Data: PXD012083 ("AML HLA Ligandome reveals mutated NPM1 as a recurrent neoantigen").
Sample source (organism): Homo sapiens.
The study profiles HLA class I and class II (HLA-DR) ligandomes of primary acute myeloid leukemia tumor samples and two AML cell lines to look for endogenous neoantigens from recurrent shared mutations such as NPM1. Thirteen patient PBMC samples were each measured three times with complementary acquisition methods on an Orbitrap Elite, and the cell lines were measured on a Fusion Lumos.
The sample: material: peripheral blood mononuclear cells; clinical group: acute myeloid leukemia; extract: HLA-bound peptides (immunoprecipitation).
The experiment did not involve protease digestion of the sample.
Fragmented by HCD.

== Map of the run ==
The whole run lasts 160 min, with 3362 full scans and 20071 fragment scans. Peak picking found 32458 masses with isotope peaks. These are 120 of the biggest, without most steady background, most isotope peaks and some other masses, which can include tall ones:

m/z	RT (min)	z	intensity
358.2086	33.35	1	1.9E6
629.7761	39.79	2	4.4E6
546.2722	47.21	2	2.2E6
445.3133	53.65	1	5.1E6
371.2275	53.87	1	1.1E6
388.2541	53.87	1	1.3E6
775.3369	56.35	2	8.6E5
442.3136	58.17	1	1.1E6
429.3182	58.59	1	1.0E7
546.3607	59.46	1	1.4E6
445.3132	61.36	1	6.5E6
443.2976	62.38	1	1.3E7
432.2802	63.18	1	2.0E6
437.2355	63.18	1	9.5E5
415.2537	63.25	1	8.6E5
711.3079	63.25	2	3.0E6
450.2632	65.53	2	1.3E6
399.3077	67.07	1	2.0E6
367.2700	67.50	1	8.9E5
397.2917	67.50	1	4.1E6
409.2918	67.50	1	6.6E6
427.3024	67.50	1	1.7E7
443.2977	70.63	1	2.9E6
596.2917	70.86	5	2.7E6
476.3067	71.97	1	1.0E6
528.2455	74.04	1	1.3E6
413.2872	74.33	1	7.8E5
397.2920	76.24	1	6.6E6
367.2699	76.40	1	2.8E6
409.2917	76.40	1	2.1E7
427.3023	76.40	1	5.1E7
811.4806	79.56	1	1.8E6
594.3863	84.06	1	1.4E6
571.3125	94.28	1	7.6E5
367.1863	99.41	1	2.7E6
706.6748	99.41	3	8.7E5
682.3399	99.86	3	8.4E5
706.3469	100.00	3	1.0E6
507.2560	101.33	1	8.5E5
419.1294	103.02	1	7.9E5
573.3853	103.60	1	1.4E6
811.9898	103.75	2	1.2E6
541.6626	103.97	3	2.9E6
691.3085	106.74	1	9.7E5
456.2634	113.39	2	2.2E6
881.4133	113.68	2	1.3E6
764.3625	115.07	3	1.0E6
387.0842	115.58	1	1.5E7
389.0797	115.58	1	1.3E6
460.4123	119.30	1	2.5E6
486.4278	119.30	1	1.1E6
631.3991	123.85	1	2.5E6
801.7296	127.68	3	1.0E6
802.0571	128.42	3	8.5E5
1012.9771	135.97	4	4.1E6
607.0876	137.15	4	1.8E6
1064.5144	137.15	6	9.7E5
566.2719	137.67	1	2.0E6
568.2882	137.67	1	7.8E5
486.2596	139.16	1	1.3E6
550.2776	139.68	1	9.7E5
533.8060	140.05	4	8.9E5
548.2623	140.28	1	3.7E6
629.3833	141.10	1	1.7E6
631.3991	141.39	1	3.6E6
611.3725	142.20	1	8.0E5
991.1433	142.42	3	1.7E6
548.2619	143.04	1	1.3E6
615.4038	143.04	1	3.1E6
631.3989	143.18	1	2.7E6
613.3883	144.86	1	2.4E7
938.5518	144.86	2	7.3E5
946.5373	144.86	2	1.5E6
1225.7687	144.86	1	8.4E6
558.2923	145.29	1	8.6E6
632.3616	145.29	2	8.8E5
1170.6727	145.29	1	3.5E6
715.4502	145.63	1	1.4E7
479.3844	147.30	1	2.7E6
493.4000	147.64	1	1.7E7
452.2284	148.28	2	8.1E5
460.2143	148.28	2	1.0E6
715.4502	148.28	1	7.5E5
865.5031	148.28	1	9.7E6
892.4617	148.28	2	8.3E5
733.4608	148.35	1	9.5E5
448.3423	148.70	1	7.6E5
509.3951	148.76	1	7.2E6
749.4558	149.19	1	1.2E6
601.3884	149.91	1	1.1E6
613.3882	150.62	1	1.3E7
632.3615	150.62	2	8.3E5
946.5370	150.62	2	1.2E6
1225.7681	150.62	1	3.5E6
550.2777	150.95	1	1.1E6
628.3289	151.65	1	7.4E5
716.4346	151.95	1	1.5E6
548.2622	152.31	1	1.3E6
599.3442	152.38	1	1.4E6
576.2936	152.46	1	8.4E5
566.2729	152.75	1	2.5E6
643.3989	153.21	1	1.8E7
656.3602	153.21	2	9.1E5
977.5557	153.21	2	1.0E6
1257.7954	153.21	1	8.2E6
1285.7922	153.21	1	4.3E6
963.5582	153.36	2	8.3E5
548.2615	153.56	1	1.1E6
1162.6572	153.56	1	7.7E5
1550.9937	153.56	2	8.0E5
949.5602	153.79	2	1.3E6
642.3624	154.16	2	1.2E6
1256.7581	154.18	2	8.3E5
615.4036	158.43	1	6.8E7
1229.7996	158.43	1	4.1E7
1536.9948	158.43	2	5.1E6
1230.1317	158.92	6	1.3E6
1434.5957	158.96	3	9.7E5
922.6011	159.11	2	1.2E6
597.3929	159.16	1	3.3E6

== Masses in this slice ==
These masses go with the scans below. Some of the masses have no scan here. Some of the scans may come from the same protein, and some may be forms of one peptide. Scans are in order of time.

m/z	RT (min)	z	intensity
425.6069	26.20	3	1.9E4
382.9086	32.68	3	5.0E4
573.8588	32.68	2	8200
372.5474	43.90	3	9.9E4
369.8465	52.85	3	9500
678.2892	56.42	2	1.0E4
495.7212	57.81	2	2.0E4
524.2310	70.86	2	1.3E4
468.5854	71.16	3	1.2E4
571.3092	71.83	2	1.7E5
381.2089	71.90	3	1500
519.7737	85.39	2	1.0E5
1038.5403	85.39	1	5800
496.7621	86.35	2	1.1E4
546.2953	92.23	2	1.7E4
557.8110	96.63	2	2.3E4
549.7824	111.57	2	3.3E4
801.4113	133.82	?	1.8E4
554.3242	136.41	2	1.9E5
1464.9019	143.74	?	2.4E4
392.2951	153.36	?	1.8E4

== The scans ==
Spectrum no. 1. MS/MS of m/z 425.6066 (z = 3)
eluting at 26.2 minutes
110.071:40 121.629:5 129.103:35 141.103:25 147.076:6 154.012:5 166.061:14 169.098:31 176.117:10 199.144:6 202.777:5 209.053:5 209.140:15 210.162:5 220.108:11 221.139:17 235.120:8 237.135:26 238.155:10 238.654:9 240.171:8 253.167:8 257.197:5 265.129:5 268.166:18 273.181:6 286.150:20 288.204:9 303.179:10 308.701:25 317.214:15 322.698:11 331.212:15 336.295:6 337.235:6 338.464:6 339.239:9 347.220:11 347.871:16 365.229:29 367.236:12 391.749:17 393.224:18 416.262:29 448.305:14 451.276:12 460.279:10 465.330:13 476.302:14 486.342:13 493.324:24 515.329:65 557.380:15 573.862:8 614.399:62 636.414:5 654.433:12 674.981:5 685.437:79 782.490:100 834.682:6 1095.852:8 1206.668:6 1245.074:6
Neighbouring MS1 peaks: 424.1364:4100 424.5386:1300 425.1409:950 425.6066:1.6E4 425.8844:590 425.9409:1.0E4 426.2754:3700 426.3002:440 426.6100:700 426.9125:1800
Peptide: KKVHPAVVIRQ
Match confidence: almost certain
Protein: Large ribosomal subunit protein uL14 (RPL23, P62829)
Explained peaks: y1 at 147.076 | y2 at 303.179 | y3 at 416.262 | y4 at 515.329 | y5 at 614.399 | y6 at 685.437 | y7 at 782.490 | y7^2 at 391.749 | y8^2 at 460.279 | y10^2 at 573.862 | b2 at 257.197 | b2^2 at 129.103 | b4 at 493.324 | b6^2 at 331.212 | y2-NH3 at 286.150 | b2-NH3 at 240.171 | b3-NH3 at 339.239 | b4-NH3 at 476.302 | b4-NH3^2 at 238.654 | b6-NH3^2 at 322.698 | a4 at 465.330 | int PA-CO at 141.103 | int PA at 169.098 | int VV at 199.144 | int VH-CO at 209.140 | int HP at 235.120 | int VH at 237.135 | int PAV at 268.166 | int KVH at 365.229 | int PAVV at 367.236 | imm(H) at 110.071

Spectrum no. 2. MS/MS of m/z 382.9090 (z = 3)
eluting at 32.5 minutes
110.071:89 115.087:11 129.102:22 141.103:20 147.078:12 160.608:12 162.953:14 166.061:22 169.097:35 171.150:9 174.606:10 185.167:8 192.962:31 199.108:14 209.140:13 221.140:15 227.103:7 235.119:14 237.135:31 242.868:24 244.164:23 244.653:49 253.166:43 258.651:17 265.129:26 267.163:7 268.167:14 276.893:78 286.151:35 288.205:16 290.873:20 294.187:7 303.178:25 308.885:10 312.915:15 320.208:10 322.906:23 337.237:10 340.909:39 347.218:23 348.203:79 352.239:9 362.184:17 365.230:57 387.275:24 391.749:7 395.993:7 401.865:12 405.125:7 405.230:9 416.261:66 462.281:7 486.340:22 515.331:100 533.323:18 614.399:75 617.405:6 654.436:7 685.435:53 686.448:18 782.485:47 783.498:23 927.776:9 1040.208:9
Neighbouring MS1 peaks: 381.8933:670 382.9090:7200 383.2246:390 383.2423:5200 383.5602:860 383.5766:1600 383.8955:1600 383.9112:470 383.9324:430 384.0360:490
Against scan 1, this peptide measures about 128.09 Da lighter. Recurring here: that scan's y1, y2, y3, y4, y5, y6, y7 and y7^2. Shifted by that mass, divided by the ion's charge: that scan's b4 to 365.230 (b3 here), b6^2 to 267.163 (b5^2 here).
Peptide: KVHPAVVIRQ
Match confidence: almost certain
Protein: Large ribosomal subunit protein uL14 (RPL23, P62829)
Explained peaks: y1 at 147.078 | y2 at 303.178 | y3 at 416.261 | y4 at 515.331 | y5 at 614.399 | y6 at 685.435 | y7 at 782.485 | y7^2 at 391.749 | b3 at 365.230 | b4 at 462.281 | b5 at 533.323 | b5^2 at 267.163 | y2-NH3 at 286.151 | b3-H2O at 347.218 | b3-NH3 at 348.203 | b3-NH3^2 at 174.606 | b5-NH3^2 at 258.651 | a3 at 337.237 | int PA-CO at 141.103 | int PA at 169.097 | int VH-CO at 209.140 | int HP at 235.119 | int VH at 237.135 | int PAV at 268.167 | imm(H) at 110.071

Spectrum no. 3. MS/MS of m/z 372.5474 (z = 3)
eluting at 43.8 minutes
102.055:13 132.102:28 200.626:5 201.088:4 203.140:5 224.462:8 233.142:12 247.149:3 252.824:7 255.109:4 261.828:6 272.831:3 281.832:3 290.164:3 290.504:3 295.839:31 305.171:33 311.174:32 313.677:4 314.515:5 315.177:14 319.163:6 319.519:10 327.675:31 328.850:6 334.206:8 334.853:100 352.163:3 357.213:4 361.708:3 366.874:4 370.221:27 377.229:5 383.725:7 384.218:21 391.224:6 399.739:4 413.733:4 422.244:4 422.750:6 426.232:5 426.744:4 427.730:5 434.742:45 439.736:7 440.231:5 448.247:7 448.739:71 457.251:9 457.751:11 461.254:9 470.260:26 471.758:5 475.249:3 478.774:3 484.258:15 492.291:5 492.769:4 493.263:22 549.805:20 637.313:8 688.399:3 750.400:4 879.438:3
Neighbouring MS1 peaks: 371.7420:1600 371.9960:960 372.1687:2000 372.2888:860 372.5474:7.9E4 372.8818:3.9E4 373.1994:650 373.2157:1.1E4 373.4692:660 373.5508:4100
Peptide: DRRSRIEAL
Match confidence: highly likely
Protein: Protein fem-1 homolog B (FEM1B, Q9UK73)
Explained peaks: y1 at 132.102 | y2 at 203.140 | y6 at 688.399 | y7^2 at 422.750 | y8^3 at 334.206 | b7^2 at 457.251 | b8^2 at 492.769 | y8-NH3^2 at 492.291 | b2-NH3 at 255.109 | b5-NH3^2 at 327.675 | b6-H2O^2 at 383.725 | b6-NH3^2 at 384.218 | b7-H2O^2 at 448.247 | b7-NH3^2 at 448.739 | b8-NH3^2 at 484.258 | prec-NH3^3 at 366.874 | imm(E) at 102.055

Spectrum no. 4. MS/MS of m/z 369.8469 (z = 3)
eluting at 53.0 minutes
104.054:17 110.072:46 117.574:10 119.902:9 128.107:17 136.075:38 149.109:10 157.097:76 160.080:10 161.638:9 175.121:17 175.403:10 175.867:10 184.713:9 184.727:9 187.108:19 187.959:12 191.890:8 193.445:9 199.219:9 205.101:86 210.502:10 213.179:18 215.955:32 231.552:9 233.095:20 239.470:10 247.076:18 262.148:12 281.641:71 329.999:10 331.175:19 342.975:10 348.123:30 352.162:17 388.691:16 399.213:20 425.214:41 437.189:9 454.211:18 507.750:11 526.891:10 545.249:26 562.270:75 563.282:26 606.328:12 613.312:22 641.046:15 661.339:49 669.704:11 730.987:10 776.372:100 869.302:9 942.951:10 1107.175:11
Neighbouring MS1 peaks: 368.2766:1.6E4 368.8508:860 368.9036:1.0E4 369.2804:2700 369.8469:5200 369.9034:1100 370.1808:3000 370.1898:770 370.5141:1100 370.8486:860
Peptide: VTMDVHSRY
Match confidence: almost certain
Protein: RNA cytidine acetyltransferase (NAT10, Q9H0A0)
Explained peaks: y3 at 425.214 | y4 at 562.270 | y4^2 at 281.641 | y5 at 661.339 | y5^2 at 331.175 | y6 at 776.372 | y6^2 at 388.691 | y7^2 at 454.211 | y4-NH3 at 545.249 | int TM-CO at 205.101 | int TM at 233.095 | int MD at 247.076 | int TMD at 348.123 | int DVH at 352.162 | imm(M) at 104.054 | imm(H) at 110.072 | imm(Y) at 136.075

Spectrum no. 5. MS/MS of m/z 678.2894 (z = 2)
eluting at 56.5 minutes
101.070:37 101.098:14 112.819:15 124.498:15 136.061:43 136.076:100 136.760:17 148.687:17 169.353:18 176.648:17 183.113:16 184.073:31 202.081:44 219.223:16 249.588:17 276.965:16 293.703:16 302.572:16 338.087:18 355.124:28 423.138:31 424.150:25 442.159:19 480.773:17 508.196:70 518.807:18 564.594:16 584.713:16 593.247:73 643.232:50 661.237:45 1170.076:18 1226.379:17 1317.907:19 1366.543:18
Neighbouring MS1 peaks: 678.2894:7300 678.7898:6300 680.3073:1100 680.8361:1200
Peptide: not identified

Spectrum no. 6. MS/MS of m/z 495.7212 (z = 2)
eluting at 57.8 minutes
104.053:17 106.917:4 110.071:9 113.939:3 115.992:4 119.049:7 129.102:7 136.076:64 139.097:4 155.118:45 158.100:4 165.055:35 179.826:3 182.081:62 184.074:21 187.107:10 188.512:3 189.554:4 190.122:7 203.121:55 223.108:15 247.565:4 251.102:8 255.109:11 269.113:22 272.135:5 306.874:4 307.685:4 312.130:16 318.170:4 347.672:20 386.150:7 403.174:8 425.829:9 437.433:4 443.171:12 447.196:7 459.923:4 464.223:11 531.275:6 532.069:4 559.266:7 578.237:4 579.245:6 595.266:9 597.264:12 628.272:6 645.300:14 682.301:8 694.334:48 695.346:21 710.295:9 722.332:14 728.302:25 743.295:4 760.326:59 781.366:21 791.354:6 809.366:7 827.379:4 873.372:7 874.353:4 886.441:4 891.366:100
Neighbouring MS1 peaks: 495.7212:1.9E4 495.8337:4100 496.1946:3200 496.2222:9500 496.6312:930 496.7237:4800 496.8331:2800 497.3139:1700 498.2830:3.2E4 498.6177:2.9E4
Peptide: VMDRGYSY
Match confidence: almost certain
Protein: Proteasome subunit beta type-5 (PSMB5, P28074)
Explained peaks: y1 at 182.081 | y2 at 269.113 | y5 at 645.300 | y6 at 760.326 | y7 at 891.366 | b5 at 559.266 | b6 at 722.332 | b7 at 809.366 | y2-H2O at 251.102 | y5-NH3 at 628.272 | y6-NH3 at 743.295 | b7-H2O at 791.354 | a2 at 203.121 | a5 at 531.275 | a6 at 694.334 | a7 at 781.366 | int DR at 272.135 | int MDR at 403.174 | int RGYS at 464.223 | imm(M) at 104.053 | imm(Y) at 136.076

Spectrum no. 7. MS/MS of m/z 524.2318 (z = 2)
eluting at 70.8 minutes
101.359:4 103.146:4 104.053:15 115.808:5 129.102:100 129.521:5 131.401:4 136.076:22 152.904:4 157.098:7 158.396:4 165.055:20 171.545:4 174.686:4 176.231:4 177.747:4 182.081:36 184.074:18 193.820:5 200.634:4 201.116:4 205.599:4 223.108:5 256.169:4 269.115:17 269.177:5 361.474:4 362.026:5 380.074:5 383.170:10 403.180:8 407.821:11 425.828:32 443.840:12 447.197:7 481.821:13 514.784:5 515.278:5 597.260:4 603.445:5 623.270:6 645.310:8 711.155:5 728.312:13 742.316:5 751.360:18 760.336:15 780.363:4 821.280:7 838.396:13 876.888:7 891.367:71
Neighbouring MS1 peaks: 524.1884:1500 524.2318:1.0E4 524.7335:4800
Relative to scan 6, this peptide measures about 57.02 Da heavier. Shared peaks include that scan's y1, y2, y5, y6 and y7.
Peptide: GVMDRGYSY
Match confidence: almost certain
Protein: Proteasome subunit beta type-5 (PSMB5, P28074)
Explained peaks: y1 at 182.081 | y2 at 269.115 | y5 at 645.310 | y6 at 760.336 | y7 at 891.367 | b2 at 157.098 | y6-H2O at 742.316 | a2 at 129.102 | int MDR at 403.180 | imm(M) at 104.053 | imm(Y) at 136.076

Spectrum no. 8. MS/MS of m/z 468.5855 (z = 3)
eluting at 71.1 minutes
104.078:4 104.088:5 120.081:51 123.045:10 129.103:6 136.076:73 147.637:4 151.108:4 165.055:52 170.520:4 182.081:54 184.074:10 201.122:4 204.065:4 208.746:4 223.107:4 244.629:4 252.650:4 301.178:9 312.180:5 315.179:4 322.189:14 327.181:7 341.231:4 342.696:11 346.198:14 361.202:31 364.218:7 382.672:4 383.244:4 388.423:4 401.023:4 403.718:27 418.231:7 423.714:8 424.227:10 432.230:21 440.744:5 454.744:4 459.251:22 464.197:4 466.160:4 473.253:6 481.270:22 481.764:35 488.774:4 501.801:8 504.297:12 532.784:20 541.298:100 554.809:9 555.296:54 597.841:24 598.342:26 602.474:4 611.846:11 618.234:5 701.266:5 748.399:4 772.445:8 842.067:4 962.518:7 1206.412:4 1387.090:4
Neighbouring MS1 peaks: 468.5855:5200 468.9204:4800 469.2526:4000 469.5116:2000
Peptide: SYRRKDGVFLY
Match confidence: almost certain
Protein: Large ribosomal subunit protein uL14 (RPL23, P62829)
Explained peaks: y1 at 182.081 | y4 at 541.298 | b5^2 at 346.198 | b6^2 at 403.718 | b7^2 at 432.230 | b8 at 962.518 | b8^2 at 481.764 | b9^2 at 555.296 | b10^2 at 611.846 | b7-NH3^2 at 423.714 | b8-NH3^2 at 473.253 | a2 at 223.107 | imm(F) at 120.081 | imm(Y) at 136.076

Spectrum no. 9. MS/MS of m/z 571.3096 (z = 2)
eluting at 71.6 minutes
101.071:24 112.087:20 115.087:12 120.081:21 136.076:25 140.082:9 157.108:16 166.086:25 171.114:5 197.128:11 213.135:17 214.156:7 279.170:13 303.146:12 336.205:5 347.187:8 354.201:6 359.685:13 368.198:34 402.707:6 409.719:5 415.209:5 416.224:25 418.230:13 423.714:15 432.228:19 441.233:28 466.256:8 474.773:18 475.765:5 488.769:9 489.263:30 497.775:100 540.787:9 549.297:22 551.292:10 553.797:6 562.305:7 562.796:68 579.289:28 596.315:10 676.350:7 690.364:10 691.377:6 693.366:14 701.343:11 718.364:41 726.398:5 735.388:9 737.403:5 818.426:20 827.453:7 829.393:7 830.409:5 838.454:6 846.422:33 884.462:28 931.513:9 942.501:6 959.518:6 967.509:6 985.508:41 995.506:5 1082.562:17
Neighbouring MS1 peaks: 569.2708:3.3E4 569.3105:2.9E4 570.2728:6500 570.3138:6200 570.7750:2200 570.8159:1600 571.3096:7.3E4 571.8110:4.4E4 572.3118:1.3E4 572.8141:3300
Peptide: RTGTYRQLF
Match confidence: almost certain
Protein: Tubulin alpha-1B chain (TUBA1B, P68363) (or a close relative)
Explained peaks: y1 at 166.086 | y2 at 279.170 | y5 at 726.398 | y7 at 884.462 | y8 at 985.508 | b4 at 416.224 | b5 at 579.289 | b6 at 735.388 | b6^2 at 368.198 | b7^2 at 432.228 | b8^2 at 488.769 | b6-NH3 at 718.364 | b6-NH3^2 at 359.685 | b7-NH3 at 846.422 | b7-NH3^2 at 423.714 | a5 at 551.292 | prec-H2O^2 at 562.305 | prec-NH3^2 at 562.796 | imm(Q) at 101.071 | imm(R-NH3) at 112.087 | imm(F) at 120.081 | imm(Y) at 136.076

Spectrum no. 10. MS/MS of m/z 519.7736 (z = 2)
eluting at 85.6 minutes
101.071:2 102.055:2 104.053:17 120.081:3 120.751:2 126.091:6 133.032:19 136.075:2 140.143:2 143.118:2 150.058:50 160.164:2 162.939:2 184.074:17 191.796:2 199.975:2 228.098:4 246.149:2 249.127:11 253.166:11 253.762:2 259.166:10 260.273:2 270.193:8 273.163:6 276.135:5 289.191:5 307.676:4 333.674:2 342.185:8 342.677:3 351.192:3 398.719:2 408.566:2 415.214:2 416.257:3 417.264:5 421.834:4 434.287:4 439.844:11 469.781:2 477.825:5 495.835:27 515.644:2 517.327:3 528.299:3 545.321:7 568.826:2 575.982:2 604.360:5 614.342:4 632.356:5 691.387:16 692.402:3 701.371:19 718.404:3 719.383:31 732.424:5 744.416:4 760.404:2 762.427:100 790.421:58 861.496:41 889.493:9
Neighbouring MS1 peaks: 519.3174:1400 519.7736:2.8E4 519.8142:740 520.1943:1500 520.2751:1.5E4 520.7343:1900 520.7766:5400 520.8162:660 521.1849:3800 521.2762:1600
Peptide: LRFQSSAVM
Match confidence: almost certain
Protein: Histone H3.1t (H3-4, Q16695) (or a close relative)
Explained peaks: y1 at 150.058 | y2 at 249.127 | b2 at 270.193 | b3 at 417.264 | b4 at 545.321 | b4^2 at 273.163 | b5 at 632.356 | b6 at 719.383 | b7 at 790.421 | b8 at 889.493 | b2-NH3 at 253.166 | b4-NH3 at 528.299 | b5-H2O at 614.342 | b5-H2O^2 at 307.676 | b6-H2O at 701.371 | b6-H2O^2 at 351.192 | a4 at 517.327 | a5 at 604.360 | a6 at 691.387 | a7 at 762.427 | a8 at 861.496 | int FQ at 276.135 | imm(Q) at 101.071 | imm(M) at 104.053 | imm(F) at 120.081

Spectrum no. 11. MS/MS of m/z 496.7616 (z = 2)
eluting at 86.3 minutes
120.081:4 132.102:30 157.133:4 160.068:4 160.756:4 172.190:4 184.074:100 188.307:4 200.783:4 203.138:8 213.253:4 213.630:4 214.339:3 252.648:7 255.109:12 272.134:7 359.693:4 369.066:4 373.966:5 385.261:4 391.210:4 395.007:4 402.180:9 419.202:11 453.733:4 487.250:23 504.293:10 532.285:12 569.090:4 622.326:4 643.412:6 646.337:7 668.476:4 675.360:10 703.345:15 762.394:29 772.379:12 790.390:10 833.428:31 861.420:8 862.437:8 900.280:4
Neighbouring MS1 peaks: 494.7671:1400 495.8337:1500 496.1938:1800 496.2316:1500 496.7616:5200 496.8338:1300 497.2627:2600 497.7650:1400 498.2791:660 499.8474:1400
Peptide: DRFINGSAL
Match confidence: almost certain
Protein: Ubiquitin carboxyl-terminal hydrolase 9X (USP9X, Q93008)
Explained peaks: y1 at 132.102 | y2 at 203.138 | b2 at 272.134 | b3 at 419.202 | b4 at 532.285 | b5 at 646.337 | b6 at 703.345 | b7 at 790.390 | b8 at 861.420 | b2-NH3 at 255.109 | b3-NH3 at 402.180 | b7-H2O at 772.379 | a3 at 391.210 | a4 at 504.293 | a6 at 675.360 | a8 at 833.428 | imm(F) at 120.081

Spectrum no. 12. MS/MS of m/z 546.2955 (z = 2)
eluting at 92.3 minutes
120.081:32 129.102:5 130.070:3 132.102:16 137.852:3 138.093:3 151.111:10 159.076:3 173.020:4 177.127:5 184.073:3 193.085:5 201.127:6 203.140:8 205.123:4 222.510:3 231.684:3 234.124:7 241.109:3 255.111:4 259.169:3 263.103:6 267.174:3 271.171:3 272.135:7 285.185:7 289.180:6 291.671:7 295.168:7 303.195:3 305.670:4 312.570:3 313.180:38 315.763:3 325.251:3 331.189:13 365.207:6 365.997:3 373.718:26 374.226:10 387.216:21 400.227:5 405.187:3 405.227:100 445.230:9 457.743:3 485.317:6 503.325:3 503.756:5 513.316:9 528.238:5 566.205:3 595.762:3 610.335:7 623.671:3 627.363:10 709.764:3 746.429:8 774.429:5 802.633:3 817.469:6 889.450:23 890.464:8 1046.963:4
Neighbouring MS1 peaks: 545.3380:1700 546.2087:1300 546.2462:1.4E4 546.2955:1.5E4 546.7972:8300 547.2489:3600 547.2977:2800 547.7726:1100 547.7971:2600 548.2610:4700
Peptide: DRKINFDAL
Match confidence: almost certain
Protein: Bax inhibitor 1 (TMBIM6, P55061)
Explained peaks: y1 at 132.102 | y2 at 203.140 | b2 at 272.135 | b3 at 400.227 | b4 at 513.316 | b5 at 627.363 | b6 at 774.429 | b7 at 889.450 | b7^2 at 445.230 | b2-NH3 at 255.111 | b5-NH3 at 610.335 | b5-NH3^2 at 305.670 | a4 at 485.317 | a6 at 746.429 | imm(F) at 120.081

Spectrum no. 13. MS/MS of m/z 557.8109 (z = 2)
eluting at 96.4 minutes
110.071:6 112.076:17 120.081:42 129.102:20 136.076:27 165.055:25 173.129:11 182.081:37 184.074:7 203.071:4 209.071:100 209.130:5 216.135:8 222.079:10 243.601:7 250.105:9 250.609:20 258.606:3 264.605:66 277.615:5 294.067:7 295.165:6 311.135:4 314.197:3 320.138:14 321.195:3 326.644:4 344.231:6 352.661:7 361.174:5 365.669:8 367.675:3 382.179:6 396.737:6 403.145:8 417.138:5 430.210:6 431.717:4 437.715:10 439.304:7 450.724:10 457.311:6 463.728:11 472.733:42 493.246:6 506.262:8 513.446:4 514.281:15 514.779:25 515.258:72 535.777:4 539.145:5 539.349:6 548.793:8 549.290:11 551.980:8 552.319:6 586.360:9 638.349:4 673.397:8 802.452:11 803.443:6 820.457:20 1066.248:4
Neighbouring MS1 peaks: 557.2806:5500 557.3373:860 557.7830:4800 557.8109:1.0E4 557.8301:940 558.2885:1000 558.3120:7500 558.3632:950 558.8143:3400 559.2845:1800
Peptide: KSKLEFSIY
Match confidence: almost certain
Protein: Tubulin alpha-1B chain (TUBA1B, P68363) (or a close relative)
Explained peaks: y1 at 182.081 | y2 at 295.165 | b2 at 216.135 | b3 at 344.231 | b4 at 457.311 | b5 at 586.360 | b7 at 820.457 | b4-H2O at 439.304 | b7-H2O at 802.452 | prec-NH3^2 at 549.290 | imm(F) at 120.081 | imm(Y) at 136.076

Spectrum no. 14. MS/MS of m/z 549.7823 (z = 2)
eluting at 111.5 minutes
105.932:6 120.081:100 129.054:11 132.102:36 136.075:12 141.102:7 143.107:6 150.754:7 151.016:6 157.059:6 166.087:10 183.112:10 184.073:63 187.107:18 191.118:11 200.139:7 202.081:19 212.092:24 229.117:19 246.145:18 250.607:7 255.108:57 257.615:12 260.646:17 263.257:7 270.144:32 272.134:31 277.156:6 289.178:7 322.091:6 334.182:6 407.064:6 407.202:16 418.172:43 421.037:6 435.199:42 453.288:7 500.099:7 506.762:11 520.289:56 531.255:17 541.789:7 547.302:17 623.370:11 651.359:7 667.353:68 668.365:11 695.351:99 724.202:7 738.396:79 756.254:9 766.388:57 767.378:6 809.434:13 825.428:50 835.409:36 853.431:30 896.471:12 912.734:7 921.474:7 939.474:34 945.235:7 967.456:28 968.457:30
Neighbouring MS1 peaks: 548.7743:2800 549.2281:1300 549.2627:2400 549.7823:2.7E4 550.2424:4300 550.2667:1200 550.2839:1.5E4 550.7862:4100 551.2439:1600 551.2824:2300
Peptide: DRYIFASNL
Match confidence: almost certain
Protein: Deoxycytidine kinase (DCK, P27707)
Explained peaks: y1 at 132.102 | y2 at 246.145 | b2 at 272.134 | b3 at 435.199 | b5 at 695.351 | b6 at 766.388 | b8 at 967.456 | y2-NH3 at 229.117 | b2-NH3 at 255.108 | b3-NH3 at 418.172 | b4-NH3 at 531.255 | b7-H2O at 835.409 | a3 at 407.202 | a5 at 667.353 | a6 at 738.396 | a8 at 939.474 | int SN-H2O at 184.073 | int SN at 202.081 | int YI at 277.156 | imm(F) at 120.081 | imm(Y) at 136.075 | b8+i at 968.457

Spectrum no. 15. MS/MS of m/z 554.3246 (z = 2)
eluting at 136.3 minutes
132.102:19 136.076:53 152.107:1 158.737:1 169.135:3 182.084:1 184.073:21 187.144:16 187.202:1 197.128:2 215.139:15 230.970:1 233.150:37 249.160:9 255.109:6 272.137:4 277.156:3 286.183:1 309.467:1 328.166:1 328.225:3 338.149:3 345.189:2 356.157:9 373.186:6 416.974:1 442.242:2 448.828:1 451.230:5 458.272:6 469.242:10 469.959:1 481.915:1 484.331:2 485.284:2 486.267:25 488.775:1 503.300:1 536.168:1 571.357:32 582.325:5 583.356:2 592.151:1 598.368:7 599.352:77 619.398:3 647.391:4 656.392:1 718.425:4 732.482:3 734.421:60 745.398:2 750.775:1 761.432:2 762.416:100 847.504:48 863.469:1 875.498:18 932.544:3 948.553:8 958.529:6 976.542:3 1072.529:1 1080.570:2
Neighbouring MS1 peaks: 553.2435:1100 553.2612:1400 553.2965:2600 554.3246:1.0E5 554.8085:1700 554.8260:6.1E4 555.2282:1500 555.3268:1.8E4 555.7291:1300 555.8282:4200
Peptide: DRTLIYITL
Match confidence: almost certain
Protein: Actin-related protein 2/3 complex subunit 3 (ARPC3, O15145)
Explained peaks: y1 at 132.102 | y2 at 233.150 | b2 at 272.137 | b3 at 373.186 | b4 at 486.267 | b5 at 599.352 | b6 at 762.416 | b7 at 875.498 | b8 at 976.542 | b8^2 at 488.775 | y2-H2O at 215.139 | y3-H2O at 328.225 | b2-NH3 at 255.109 | b3-NH3 at 356.157 | b4-NH3 at 469.242 | b5-NH3 at 582.325 | b8-H2O at 958.529 | a3 at 345.189 | a4 at 458.272 | a5 at 571.357 | a6 at 734.421 | a7 at 847.504 | a8 at 948.553 | int IY-CO at 249.160 | int IY at 277.156 | imm(Y) at 136.076

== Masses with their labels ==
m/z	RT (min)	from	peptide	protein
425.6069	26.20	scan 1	KKVHPAVVIRQ	RPL23
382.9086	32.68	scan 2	KVHPAVVIRQ	RPL23
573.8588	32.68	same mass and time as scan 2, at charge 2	KVHPAVVIRQ	RPL23
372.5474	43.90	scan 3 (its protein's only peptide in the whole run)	DRRSRIEAL	FEM1B (rests on one peptide)
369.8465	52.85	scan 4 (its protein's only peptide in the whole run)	VTMDVHSRY	NAT10 (rests on one peptide)
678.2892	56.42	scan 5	unknown	-
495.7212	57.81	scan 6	VMDRGYSY	PSMB5
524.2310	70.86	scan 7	GVMDRGYSY	PSMB5
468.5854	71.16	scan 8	SYRRKDGVFLY	RPL23
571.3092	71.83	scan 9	RTGTYRQLF	TUBA1B (or a close relative)
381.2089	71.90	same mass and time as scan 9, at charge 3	RTGTYRQLF	TUBA1B (or a close relative)
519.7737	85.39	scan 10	LRFQSSAVM	H3-4 (or a close relative)
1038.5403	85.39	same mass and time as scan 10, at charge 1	LRFQSSAVM	H3-4 (or a close relative)
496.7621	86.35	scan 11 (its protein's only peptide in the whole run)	DRFINGSAL	USP9X (rests on one peptide)
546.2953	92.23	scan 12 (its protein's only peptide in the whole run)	DRKINFDAL	TMBIM6 (rests on one peptide)
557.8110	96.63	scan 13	KSKLEFSIY	TUBA1B (or a close relative)
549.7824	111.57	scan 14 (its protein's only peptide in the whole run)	DRYIFASNL	DCK (rests on one peptide)
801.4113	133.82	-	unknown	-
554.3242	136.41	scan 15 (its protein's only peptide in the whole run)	DRTLIYITL	ARPC3 (rests on one peptide)
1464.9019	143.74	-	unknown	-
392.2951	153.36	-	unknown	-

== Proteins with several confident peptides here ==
- Scans 1, 2 and 8: 3 peptides of Large ribosomal subunit protein uL14 (RPL23, P62829). These scans cover residues 74-84 and 87-97 of its 140 residues.
- Scans 6 and 7: 2 peptides of Proteasome subunit beta type-5 (PSMB5, P28074). These scans cover residues 196-204 of its 263 residues.
- Scans 9 and 13: 2 peptides of Tubulin alpha-1B chain (TUBA1B, P68363). These scans cover residues 79-87 and 164-172 of its 451 residues. Each could also come from a close relative.